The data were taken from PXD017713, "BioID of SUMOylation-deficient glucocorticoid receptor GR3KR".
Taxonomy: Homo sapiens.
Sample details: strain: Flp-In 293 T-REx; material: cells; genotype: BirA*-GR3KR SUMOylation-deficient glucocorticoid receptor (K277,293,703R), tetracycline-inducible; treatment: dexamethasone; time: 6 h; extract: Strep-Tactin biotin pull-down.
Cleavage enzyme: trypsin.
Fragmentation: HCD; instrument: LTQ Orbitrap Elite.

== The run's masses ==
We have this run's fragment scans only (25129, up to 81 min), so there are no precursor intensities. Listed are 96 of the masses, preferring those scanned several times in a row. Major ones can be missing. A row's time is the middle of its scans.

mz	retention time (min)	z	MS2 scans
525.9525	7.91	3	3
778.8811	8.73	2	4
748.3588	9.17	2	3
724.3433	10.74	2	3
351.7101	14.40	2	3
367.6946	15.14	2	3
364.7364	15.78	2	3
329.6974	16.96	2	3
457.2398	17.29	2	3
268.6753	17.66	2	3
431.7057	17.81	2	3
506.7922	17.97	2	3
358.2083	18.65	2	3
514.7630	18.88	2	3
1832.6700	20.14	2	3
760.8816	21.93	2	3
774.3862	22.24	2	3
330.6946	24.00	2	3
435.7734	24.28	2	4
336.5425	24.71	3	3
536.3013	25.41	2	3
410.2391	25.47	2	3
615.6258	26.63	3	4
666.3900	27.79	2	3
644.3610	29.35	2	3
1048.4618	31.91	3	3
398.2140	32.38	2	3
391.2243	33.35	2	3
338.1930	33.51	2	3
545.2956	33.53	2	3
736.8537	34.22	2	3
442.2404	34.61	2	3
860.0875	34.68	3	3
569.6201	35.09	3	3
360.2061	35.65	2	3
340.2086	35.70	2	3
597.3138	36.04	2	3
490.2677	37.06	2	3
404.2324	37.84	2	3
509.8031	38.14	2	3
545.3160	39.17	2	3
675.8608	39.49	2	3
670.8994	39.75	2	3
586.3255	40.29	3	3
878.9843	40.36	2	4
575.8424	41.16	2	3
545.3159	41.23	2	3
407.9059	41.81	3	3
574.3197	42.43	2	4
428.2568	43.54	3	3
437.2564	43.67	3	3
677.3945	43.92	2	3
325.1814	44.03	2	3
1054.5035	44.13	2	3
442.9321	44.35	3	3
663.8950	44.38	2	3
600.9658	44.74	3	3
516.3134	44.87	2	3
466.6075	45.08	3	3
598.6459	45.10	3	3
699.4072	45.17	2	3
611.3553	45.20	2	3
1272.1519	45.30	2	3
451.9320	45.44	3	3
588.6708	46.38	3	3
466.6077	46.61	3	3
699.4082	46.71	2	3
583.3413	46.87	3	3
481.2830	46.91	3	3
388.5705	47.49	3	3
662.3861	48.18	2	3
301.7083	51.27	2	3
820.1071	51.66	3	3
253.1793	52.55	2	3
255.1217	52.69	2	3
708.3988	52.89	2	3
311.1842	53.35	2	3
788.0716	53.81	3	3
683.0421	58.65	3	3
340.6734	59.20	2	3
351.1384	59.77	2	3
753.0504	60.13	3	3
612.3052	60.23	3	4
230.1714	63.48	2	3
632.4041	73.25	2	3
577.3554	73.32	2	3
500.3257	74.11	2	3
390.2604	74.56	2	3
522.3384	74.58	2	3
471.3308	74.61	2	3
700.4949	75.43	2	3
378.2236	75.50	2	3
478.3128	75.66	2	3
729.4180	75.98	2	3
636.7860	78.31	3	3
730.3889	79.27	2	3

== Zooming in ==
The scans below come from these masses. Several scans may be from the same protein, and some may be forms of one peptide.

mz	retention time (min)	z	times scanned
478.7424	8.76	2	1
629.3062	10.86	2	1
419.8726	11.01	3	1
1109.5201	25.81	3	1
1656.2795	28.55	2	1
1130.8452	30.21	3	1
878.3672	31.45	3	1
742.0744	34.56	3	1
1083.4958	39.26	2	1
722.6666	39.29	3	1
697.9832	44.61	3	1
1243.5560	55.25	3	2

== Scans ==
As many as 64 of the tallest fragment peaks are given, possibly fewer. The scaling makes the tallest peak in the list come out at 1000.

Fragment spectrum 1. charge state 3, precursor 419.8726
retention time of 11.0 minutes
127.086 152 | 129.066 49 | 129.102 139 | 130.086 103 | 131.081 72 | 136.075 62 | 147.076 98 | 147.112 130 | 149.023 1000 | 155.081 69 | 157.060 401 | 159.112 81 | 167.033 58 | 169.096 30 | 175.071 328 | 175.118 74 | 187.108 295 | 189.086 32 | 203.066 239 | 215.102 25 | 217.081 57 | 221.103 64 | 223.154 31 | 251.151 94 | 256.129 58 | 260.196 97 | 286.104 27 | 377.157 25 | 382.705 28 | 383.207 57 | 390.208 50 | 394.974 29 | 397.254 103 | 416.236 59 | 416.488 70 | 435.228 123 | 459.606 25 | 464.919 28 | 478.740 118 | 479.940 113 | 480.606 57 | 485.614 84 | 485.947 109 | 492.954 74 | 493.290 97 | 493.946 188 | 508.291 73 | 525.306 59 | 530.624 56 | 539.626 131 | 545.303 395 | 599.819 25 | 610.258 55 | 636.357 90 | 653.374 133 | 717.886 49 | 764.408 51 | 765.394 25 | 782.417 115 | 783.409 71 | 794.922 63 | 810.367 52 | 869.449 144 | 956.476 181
Assignments: y1 +K 147.112, y2 +L 260.196, y3 +H 397.254, y4 +Q 525.306, y5 +Q 653.374, y6 +E 782.417, y7 +S 869.449, y7^2+ 435.228, y8 +S 956.476, y8^2+ 478.740, b2 +SD 203.066, y1-H2O 129.102, y1-NH3 130.086, y4-NH3 508.291, y5-NH3 636.357, y6-H2O 764.408, y6-NH3 765.394, y6-H2O^2+ 382.705, a2 175.071
Best candidate: SDVSSEQQHLK, very high
Protein: Glucocorticoid receptor (NR3C1, P04150)

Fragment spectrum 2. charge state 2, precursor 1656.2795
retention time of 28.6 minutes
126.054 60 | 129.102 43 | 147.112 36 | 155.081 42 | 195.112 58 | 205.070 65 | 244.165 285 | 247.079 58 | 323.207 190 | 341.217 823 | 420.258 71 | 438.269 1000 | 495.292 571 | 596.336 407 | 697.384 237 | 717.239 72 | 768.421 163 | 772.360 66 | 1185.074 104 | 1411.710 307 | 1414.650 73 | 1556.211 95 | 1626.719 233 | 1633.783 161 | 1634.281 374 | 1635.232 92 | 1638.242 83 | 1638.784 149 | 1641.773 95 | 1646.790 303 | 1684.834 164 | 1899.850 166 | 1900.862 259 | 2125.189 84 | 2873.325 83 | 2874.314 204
Assignments: y1 +K 147.112, y2 +P 244.165, y3 +P 341.217, y4 +P 438.269, y5 +G 495.292, y6 +T 596.336, y7 +T 697.384, y8 +A 768.421, y15 1411.710, y18 +VSS 1684.834, b13 1414.650, b15 +PD 1626.719, b18 +VSS 1899.850, y1-H2O 129.102, y3-H2O 323.207, y4-H2O 420.258, prec-H2O^2+ 1646.790, int. GP 155.081, int. PP 195.112, b18 M+1 1900.862
Best candidate: TVFSNGYSSPSMRPDVSSPPSSSSTATTGPPPK at M+1, high
Protein: Glucocorticoid receptor (NR3C1, P04150)

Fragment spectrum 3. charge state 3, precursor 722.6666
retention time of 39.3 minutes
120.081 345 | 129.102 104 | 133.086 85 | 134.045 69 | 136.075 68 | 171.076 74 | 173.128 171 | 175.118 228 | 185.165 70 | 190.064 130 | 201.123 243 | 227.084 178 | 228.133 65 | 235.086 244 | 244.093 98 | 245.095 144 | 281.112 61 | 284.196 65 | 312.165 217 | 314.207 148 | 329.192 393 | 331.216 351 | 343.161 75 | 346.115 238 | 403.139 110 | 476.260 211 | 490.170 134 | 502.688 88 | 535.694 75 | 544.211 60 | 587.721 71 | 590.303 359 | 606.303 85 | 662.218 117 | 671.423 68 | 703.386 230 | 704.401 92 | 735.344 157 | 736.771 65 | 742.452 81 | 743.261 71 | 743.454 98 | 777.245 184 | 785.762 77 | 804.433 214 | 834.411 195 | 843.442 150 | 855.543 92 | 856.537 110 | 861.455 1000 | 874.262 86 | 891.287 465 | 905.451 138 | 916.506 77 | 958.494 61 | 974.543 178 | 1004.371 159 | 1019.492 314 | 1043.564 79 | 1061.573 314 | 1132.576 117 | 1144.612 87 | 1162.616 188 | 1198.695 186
Assignments: y1 +R 175.118, y3 +PG 329.192, y4 +F 476.260, y5 +N 590.303, y6 +L 703.386, y7 +T 804.433, y8 +G 861.455, y9 +L 974.543, y10 +S 1061.573, y11 +T 1162.616, b2 +[+57.0215]-C[+57.0215]Q 346.115, b3 +G 403.139, b4 +S 490.170, b6 +GD 662.218, b7 +D 777.245, b8 +N 891.287, b9 +L 1004.371, y3-NH3 312.165, y8-H2O 843.442, y10-H2O 1043.564, y11-H2O 1144.612, b8-NH3 874.262, a1 190.064, int. SL-CO 173.128, int. SL 201.123, int. NL 228.133, int. DNL 343.161, imm(F) 120.081
Best candidate: [+57.0215]-C[+57.0215]QGSGDDNLTSLGTLNFPGR, moderate
Protein: Glucocorticoid receptor (NR3C1, P04150), if the peptide is right

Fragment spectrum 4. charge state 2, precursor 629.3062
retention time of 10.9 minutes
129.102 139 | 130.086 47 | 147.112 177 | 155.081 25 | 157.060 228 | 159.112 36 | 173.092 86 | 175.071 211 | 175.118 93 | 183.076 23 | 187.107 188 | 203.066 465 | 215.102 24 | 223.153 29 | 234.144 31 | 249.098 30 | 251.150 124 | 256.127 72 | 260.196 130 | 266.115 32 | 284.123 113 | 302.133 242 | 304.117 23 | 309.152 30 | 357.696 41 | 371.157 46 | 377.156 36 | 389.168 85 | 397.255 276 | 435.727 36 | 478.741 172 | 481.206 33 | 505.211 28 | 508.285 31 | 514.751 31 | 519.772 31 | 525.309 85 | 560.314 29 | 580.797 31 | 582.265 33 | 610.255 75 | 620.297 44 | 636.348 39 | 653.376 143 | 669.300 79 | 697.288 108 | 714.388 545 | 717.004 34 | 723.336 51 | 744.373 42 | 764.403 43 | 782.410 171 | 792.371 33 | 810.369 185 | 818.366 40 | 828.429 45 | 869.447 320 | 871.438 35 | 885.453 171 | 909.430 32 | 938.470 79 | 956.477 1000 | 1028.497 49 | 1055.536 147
Same neutral mass as scan 1, at another charge and at about the same time. Recurring here: that scan's y2, y3, y4, y5, y6, y7, y8 and y8^2+.
Assignments: y1 +K 147.112, y2 +L 260.196, y3 +H 397.255, y4 +Q 525.309, y5 +Q 653.376, y6 +E 782.410, y7 +S 869.447, y8 +S 956.477, y8^2+ 478.741, y9 +V 1055.536, b2 +SD 203.066, b3 +V 302.133, b4 +S 389.168, y1-H2O 129.102, y1-NH3 130.086, y4-NH3 508.285, y5-NH3 636.348, y6-H2O 764.403, y8-H2O 938.470, b3-H2O 284.123, b4-H2O 371.157, a2 175.071, prec-H2O^2+ 620.297, int. VS-CO 159.112, int. VS 187.107, int. DV 215.102, int. HL-CO 223.153, int. HL 251.150
Best candidate: SDVSSEQQHLK, very high
Protein: Glucocorticoid receptor (NR3C1, P04150)

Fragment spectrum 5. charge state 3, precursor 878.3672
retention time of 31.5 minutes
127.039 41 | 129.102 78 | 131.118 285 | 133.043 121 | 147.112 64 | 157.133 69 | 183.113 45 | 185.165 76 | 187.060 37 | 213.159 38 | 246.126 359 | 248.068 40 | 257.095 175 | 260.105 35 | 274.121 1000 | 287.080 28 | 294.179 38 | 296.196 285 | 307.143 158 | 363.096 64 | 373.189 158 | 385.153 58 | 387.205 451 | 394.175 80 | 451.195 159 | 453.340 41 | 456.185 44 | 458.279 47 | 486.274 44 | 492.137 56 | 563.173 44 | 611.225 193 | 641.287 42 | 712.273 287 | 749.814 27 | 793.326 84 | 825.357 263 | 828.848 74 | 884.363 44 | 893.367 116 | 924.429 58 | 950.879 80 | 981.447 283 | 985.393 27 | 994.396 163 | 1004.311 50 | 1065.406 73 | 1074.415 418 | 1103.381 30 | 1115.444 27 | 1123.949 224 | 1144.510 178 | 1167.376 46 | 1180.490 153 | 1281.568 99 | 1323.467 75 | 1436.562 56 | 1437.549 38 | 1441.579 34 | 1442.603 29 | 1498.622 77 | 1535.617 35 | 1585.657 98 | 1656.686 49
Assignments: y1 +K 147.112, y2 +C[+57.0215] 307.143, y3 +S 394.175, y4 +G 451.195, y5 +C[+57.0215] 611.225, y6 +T 712.273, y7 +L 825.357, y8 +V 924.429, y9 +G 981.447, y10 +Y 1144.510, y11 +H 1281.568, y11^2+ 641.287, y13 +GC[+57.0215] 1498.622, y13^2+ 749.814, y14 +S 1585.657, y14^2+ 793.326, y15 +A 1656.686, y15^2+ 828.848, y16^2+ +E 893.367, y17^2+ +D 950.879, y18^2+ +S 994.396, y19^2+ +C[+57.0215] 1074.415, y20^2+ +V 1123.949, y21^2+ +L 1180.490, b2 +LC[+57.0215] 274.121, b3 +L 387.205, b4 +V 486.274, y1-H2O 129.102, y16-H2O^2+ 884.363, y18-H2O^2+ 985.393, y19-H2O^2+ 1065.406, a2 246.126, a4 458.279, int. LV-CO 185.165, int. LV 213.159, int. C[+57.0215]S 248.068, int. VC[+57.0215] 260.105, int. C[+57.0215]SD 363.096, int. C[+57.0215]LV 373.189, int. C[+57.0215]SDE 492.137, imm(C(cam)) 133.043
Best candidate: LC[+57.0215]LVC[+57.0215]SDEASGC[+57.0215]HYGVLTC[+57.0215]GSC[+57.0215]K, very high
Protein: Glucocorticoid receptor (NR3C1, P04150)

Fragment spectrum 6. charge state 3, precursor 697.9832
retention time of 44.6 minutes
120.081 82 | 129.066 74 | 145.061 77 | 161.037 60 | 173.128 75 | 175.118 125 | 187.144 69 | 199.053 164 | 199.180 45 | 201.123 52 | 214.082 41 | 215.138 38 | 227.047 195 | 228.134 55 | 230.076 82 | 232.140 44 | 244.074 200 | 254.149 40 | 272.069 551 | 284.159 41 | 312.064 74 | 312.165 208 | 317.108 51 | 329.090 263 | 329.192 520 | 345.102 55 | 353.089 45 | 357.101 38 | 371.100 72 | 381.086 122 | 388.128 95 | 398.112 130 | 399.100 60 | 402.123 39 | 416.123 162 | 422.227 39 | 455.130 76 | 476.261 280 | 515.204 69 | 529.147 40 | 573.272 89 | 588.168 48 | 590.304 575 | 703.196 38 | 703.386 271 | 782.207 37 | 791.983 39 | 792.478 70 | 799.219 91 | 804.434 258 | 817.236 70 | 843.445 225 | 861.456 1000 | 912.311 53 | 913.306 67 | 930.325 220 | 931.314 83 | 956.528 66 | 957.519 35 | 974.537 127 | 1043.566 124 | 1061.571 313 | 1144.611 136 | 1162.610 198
Assignments: y1 +R 175.118, y2 +G 232.140, y3 +P 329.192, y4 +F 476.261, y5 +N 590.304, y6 +L 703.386, y7 +T 804.434, y8 +G 861.456, y9 +L 974.537, y10 +S 1061.571, y11 +T 1162.610, b2 +C[+57.0215]Q[-17.0265] 272.069, b3 +G 329.090, b4 +S 416.123, b6 +GD 588.168, b7 +D 703.196, b8 +N 817.236, b9 +L 930.325, y3-NH3 312.165, y5-NH3 573.272, y8-H2O 843.445, y8-H2O^2+ 422.227, y9-H2O 956.528, y9-NH3 957.519, y10-H2O 1043.566, y11-H2O 1144.611, b3-NH3 312.064, b4-H2O 398.112, b4-NH3 399.100, b5-H2O 455.130, b9-H2O 912.311, b9-NH3 913.306, a2 244.074, a4 388.128, int. GS 145.061, int. SL-CO 173.128, int. LT-CO 187.144, int. SL 201.123, int. LT 215.138, int. NL 228.134, int. DN 230.076, int. GSGD 317.108, int. DDN 345.102, int. GDDN 402.123, imm(F) 120.081
Best candidate: C[+57.0215]Q[-17.0265]GSGDDNLTSLGTLNFPGR, moderate
Protein: Glucocorticoid receptor (NR3C1, P04150), if the peptide is right

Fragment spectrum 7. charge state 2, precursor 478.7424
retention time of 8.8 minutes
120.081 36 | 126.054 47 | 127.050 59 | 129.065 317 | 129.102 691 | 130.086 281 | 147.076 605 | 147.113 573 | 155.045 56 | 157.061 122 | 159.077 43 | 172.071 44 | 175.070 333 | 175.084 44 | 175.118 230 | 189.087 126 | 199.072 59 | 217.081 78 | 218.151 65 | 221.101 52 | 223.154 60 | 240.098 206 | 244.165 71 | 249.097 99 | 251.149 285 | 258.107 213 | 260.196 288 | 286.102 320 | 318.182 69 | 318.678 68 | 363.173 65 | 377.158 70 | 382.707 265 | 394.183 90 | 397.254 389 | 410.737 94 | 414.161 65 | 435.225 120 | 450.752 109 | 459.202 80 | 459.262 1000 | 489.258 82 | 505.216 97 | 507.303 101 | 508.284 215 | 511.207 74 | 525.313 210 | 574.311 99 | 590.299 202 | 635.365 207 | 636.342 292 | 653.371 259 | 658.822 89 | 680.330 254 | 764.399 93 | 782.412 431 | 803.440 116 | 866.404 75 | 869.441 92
Against scan 1, this peptide measures about 301.13 Da lighter. Shared peaks include that scan's y1, y2, y3, y4, y5, y6, y7 and y7^2+.
Assignments: y1 +K 147.113, y2 +L 260.196, y3 +H 397.254, y4 +Q 525.313, y5 +Q 653.371, y6 +E 782.412, y7 +S 869.441, y7^2+ 435.225, b2 +SS 175.070, y1-H2O 129.102, y1-NH3 130.086, y4-H2O 507.303, y4-NH3 508.284, y5-NH3 636.342, y5-NH3^2+ 318.678, y6-H2O 764.399, y6-H2O^2+ 382.707, b2-H2O 157.061, b3-H2O 286.102, b4-H2O 414.161, a2 147.076, int. SE-CO 189.087, int. SE-H2O 199.072, int. SE 217.081, int. HL-CO 223.154, int. EQ-H2O 240.098, int. HL 251.149, int. EQ 258.107, int. QQH 394.183
Best candidate: SSEQQHLK, very high
Protein: Glucocorticoid receptor (NR3C1, P04150)

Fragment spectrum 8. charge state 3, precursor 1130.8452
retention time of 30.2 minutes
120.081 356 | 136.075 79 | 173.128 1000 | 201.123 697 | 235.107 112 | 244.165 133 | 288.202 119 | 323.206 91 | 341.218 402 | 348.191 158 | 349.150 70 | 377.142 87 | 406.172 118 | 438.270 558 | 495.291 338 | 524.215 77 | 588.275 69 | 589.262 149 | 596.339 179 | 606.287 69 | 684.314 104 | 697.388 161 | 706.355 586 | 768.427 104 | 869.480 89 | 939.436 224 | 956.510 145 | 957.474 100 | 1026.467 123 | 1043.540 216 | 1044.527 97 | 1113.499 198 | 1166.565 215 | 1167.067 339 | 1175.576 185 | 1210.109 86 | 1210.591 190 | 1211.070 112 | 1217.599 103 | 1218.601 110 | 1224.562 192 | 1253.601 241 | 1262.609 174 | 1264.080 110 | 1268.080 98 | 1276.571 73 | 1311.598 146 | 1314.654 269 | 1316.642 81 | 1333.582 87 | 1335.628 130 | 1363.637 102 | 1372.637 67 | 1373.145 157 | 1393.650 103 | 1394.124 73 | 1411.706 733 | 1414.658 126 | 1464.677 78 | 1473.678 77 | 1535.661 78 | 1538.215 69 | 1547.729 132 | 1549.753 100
Assignments: y2 +PK 244.165, y3 +P 341.218, y4 +P 438.270, y5 +G 495.291, y6 +T 596.339, y7 +T 697.388, y8 +A 768.427, y9 +T 869.480, y10 +S 956.510, y11 +S 1043.540, y13 +SS 1217.599, y14 +P 1314.654, y15 +P 1411.706, y15^2+ 706.355, y24^2+ 1224.562, y25^2+ +S 1268.080, y26^2+ +S 1311.598, b2 +TV 201.123, b3 +F 348.191, b6 +SNG 606.287, b13 1414.658, y3-H2O 323.206, y24-H3PO4^2+ 1175.576, y26-H3PO4^2+ 1262.609, y28-H3PO4^2+ 1372.637, b6-H2O 588.275, b6-NH3 589.262, a2 173.128, int. FS 235.107, int. FSN 349.150, int. FSNG 406.172, int. PSMRPD 684.314, imm(F) 120.081, imm(Y) 136.075, y13 M+1 1218.601, y28-H3PO4^2+ M+1 1373.145
Best candidate: TVFSNGYSSPSMRPDVSS[+79.9663]PPSSSSTATTGPPPK, low; else TVFSNGYSSPS[+79.9663]MRPDVSSPPSSSSTATTGPPPK, very low; else TVFSNGYSSPSMRPDVS[+79.9663]SPPSSSSTATTGPPPK, very low
The site of the modification is ambiguous.
Protein: Glucocorticoid receptor (NR3C1, P04150)

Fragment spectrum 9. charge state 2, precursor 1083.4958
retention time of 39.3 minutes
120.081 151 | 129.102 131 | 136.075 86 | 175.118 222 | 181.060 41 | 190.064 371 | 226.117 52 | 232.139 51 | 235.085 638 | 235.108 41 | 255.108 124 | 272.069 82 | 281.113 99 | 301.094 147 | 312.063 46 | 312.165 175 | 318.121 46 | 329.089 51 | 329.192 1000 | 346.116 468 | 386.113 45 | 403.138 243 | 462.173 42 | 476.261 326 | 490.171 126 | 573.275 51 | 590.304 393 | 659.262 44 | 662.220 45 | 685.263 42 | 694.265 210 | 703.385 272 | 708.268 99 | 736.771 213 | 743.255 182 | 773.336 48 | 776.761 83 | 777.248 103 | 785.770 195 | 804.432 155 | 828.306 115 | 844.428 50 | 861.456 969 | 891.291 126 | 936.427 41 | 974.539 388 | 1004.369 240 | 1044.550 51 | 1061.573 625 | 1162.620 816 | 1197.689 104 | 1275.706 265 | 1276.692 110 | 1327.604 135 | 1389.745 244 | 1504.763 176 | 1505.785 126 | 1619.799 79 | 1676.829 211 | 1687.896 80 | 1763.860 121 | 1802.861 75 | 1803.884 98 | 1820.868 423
Assignments: y1 +R 175.118, y2 +G 232.139, y3 +P 329.192, y4 +F 476.261, y5 +N 590.304, y6 +L 703.385, y7 +T 804.432, y8 +G 861.456, y9 +L 974.539, y10 +S 1061.573, y11 +T 1162.620, y12 +L 1275.706, y13 +N 1389.745, y14 +D 1504.763, y15 +D 1619.799, y16 +G 1676.829, y17 +S 1763.860, y18 +G 1820.868, b2 +[+57.0215]-C[+57.0215]Q 346.116, b3 +G 403.138, b4 +S 490.171, b6 +GD 662.220, b7 +D 777.248, b8 +N 891.291, b9 +L 1004.369, y3-NH3 312.165, y5-NH3 573.275, y8-NH3 844.428, y10-NH3 1044.550, y18-H2O 1802.861, b2-NH3 329.089, b3-NH3 386.113, a1 190.064, a2 318.121, a4 462.173, imm(F) 120.081
Best candidate: [+57.0215]-C[+57.0215]QGSGDDNLTSLGTLNFPGR, moderate
Protein: Glucocorticoid receptor (NR3C1, P04150), if the peptide is right

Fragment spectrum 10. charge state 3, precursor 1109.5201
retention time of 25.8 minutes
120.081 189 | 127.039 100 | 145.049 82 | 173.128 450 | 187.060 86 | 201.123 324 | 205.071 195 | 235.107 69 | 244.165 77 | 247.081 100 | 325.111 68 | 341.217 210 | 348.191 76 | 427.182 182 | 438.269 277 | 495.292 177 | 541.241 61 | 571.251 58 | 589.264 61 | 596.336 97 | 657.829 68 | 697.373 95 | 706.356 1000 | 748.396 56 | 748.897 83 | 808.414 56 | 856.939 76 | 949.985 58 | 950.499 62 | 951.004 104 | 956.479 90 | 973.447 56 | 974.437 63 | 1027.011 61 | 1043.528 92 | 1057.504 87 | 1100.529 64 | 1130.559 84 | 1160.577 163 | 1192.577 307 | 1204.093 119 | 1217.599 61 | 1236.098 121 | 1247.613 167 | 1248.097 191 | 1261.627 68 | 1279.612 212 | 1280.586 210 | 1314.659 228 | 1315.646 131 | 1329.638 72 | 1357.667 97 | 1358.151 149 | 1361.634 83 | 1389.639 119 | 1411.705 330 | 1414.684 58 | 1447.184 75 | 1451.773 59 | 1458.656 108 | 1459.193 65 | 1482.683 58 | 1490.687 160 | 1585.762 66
Assignments: y2 +PK 244.165, y3 +P 341.217, y4 +P 438.269, y5 +G 495.292, y6 +T 596.336, y11 1043.528, y12 +S 1130.559, y13 +S 1217.599, y14 +P 1314.659, y14^2+ 657.829, y15 +P 1411.705, y15^2+ 706.356, y17 +SS 1585.762, y21^2+ 1027.011, y22^2+ +M[+15.9949] 1100.529, y24^2+ +PS 1192.577, y26^2+ +SS 1279.612, y28^2+ +GY 1389.639, b2 +TV 201.123, b3 +F 348.191, y24-CH4SO^2+ 1160.577, b6-NH3 589.264, a2 173.128, int. FS 235.107, imm(F) 120.081
Best candidate: TVFSNGYSSPSM[+15.9949]RPDVSSPPSSSSTATTGPPPK, very high
Protein: Glucocorticoid receptor (NR3C1, P04150)

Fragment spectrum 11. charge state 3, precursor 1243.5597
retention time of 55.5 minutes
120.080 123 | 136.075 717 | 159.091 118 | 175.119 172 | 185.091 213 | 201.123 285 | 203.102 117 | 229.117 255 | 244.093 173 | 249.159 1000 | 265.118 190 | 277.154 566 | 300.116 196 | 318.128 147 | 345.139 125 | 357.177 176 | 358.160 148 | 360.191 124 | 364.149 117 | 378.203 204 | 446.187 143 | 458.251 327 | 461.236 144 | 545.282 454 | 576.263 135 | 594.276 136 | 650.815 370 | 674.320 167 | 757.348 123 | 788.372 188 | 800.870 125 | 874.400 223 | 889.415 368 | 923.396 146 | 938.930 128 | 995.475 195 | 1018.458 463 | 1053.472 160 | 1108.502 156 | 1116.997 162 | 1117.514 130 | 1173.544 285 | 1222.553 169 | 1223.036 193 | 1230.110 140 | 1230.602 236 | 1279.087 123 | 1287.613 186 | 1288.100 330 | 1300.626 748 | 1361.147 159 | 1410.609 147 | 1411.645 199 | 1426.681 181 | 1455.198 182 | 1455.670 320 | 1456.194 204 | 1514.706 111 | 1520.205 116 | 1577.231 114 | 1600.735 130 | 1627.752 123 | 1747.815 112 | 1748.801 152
Assignments: y1 +R 175.119, y3 +PW 458.251, y4 +S 545.282, y5 +E 674.320, y6 +N 788.372, y7 +T 889.415, y8 +E 1018.458, y11 +PGK 1300.626, y11^2+ 650.815, y16^2+ 923.396, y21^2+ 1222.553, y22^2+ +I 1279.087, b2 +LY 277.154, b3 +T 378.203, b5 +TD 594.276, y13-H3PO4 1426.681, y14-H3PO4^2+ 757.348, y15-H3PO4 1600.735, y15-H3PO4^2+ 800.870, y16-H3PO4 1747.815, y16-H3PO4^2+ 874.400, y17-H3PO4^2+ 938.930, y18-H3PO4^2+ 995.475, y20-H3PO4^2+ 1116.997, y21-H3PO4^2+ 1173.544, y23-H3PO4^2+ 1287.613, y24-H3PO4^2+ 1361.147, y26-H3PO4^2+ 1455.198, b3-H2O 360.191, b4-H2O 461.236, b5-H2O 576.263, a2 249.159, int. SP 185.091, int. DI-CO 201.123, int. TT 203.102, int. DI 229.117, int. DQ 244.093, int. YT 265.118, int. TTD-H2O 300.116, int. TTD 318.128, int. TDQ 345.139, int. LQD 357.177, int. DLE 358.160, int. TFD 364.149, int. TTDQ 446.187, imm(F) 120.080, imm(Y) 136.075, imm(W) 159.091
Best candidate: LYTTDQSTFDILQDLEFSSGS[+79.9663]PGKETNESPWR, high; else LYTTDQSTFDILQDLEFSS[+79.9663]GSPGKETNESPWR, very low
The site of the modification is ambiguous.
Protein: Glucocorticoid receptor (NR3C1, P04150)

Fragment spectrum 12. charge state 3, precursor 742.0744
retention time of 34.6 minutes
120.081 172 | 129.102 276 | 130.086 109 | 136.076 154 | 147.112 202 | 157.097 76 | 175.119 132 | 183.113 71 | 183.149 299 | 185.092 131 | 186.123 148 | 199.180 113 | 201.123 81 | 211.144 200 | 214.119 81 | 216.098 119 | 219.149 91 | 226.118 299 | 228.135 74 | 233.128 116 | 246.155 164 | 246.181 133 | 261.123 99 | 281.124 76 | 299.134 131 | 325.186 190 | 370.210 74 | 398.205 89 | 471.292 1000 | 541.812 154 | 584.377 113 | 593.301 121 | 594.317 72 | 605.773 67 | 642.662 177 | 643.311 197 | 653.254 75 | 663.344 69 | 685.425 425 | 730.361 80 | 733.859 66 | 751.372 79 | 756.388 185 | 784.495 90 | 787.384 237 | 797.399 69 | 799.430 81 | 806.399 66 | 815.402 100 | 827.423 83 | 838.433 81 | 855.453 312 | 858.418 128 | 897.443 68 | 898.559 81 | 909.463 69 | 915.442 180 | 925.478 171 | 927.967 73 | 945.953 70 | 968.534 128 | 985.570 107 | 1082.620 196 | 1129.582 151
Assignments: y1 +K 147.112, y2 +V 246.181, y4 +PQ 471.292, y5 +L 584.377, y6 +T 685.425, y7 +V 784.495, y9 +SN 985.570, y10 +P 1082.620, y10^2+ 541.812, b6 643.311, b7 +L 756.388, b8 +V 855.453, b9 +L 968.534, y1-H2O 129.102, y1-NH3 130.086, b8-NH3 838.433, int. PSN-H2O 281.124, int. PSN 299.134, int. PQV 325.186, int. PSNV 398.205
Best candidate: IKDNGDLVLSSPSNVTLPQVK, very high
Protein: Glucocorticoid receptor (NR3C1, P04150)

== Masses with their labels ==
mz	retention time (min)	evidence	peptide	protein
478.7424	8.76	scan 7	SSEQQHLK	NR3C1
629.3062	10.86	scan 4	SDVSSEQQHLK	NR3C1
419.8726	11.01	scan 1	SDVSSEQQHLK	NR3C1
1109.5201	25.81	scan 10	TVFSNGYSSPSM[+15.9949]RPDVSSPPSSSSTATTGPPPK	NR3C1
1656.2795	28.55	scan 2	TVFSNGYSSPSMRPDVSSPPSSSSTATTGPPPK at M+1	NR3C1
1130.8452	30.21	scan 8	TVFSNGYSSPSMRPDVSS[+79.9663]PPSSSSTATTGPPPK (site uncertain)	NR3C1
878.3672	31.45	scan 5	LC[+57.0215]LVC[+57.0215]SDEASGC[+57.0215]HYGVLTC[+57.0215]GSC[+57.0215]K	NR3C1
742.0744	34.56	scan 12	IKDNGDLVLSSPSNVTLPQVK	NR3C1
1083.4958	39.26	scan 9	[+57.0215]-C[+57.0215]QGSGDDNLTSLGTLNFPGR (uncertain)	NR3C1, if the peptide is right
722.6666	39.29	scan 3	[+57.0215]-C[+57.0215]QGSGDDNLTSLGTLNFPGR (uncertain)	NR3C1, if the peptide is right
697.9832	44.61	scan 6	C[+57.0215]Q[-17.0265]GSGDDNLTSLGTLNFPGR (uncertain)	NR3C1, if the peptide is right
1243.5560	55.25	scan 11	LYTTDQSTFDILQDLEFSSGS[+79.9663]PGKETNESPWR (site uncertain)	NR3C1

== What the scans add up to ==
- Scans 1, 2, 4, 5, 7, 8, 10, 11 and 12: 6 peptides of Glucocorticoid receptor (NR3C1, P04150). These scans cover residues 161-171, 183-214, 257-277 and 387-442 of its 777 residues. Scans 3, 6 and 9 may belong here too.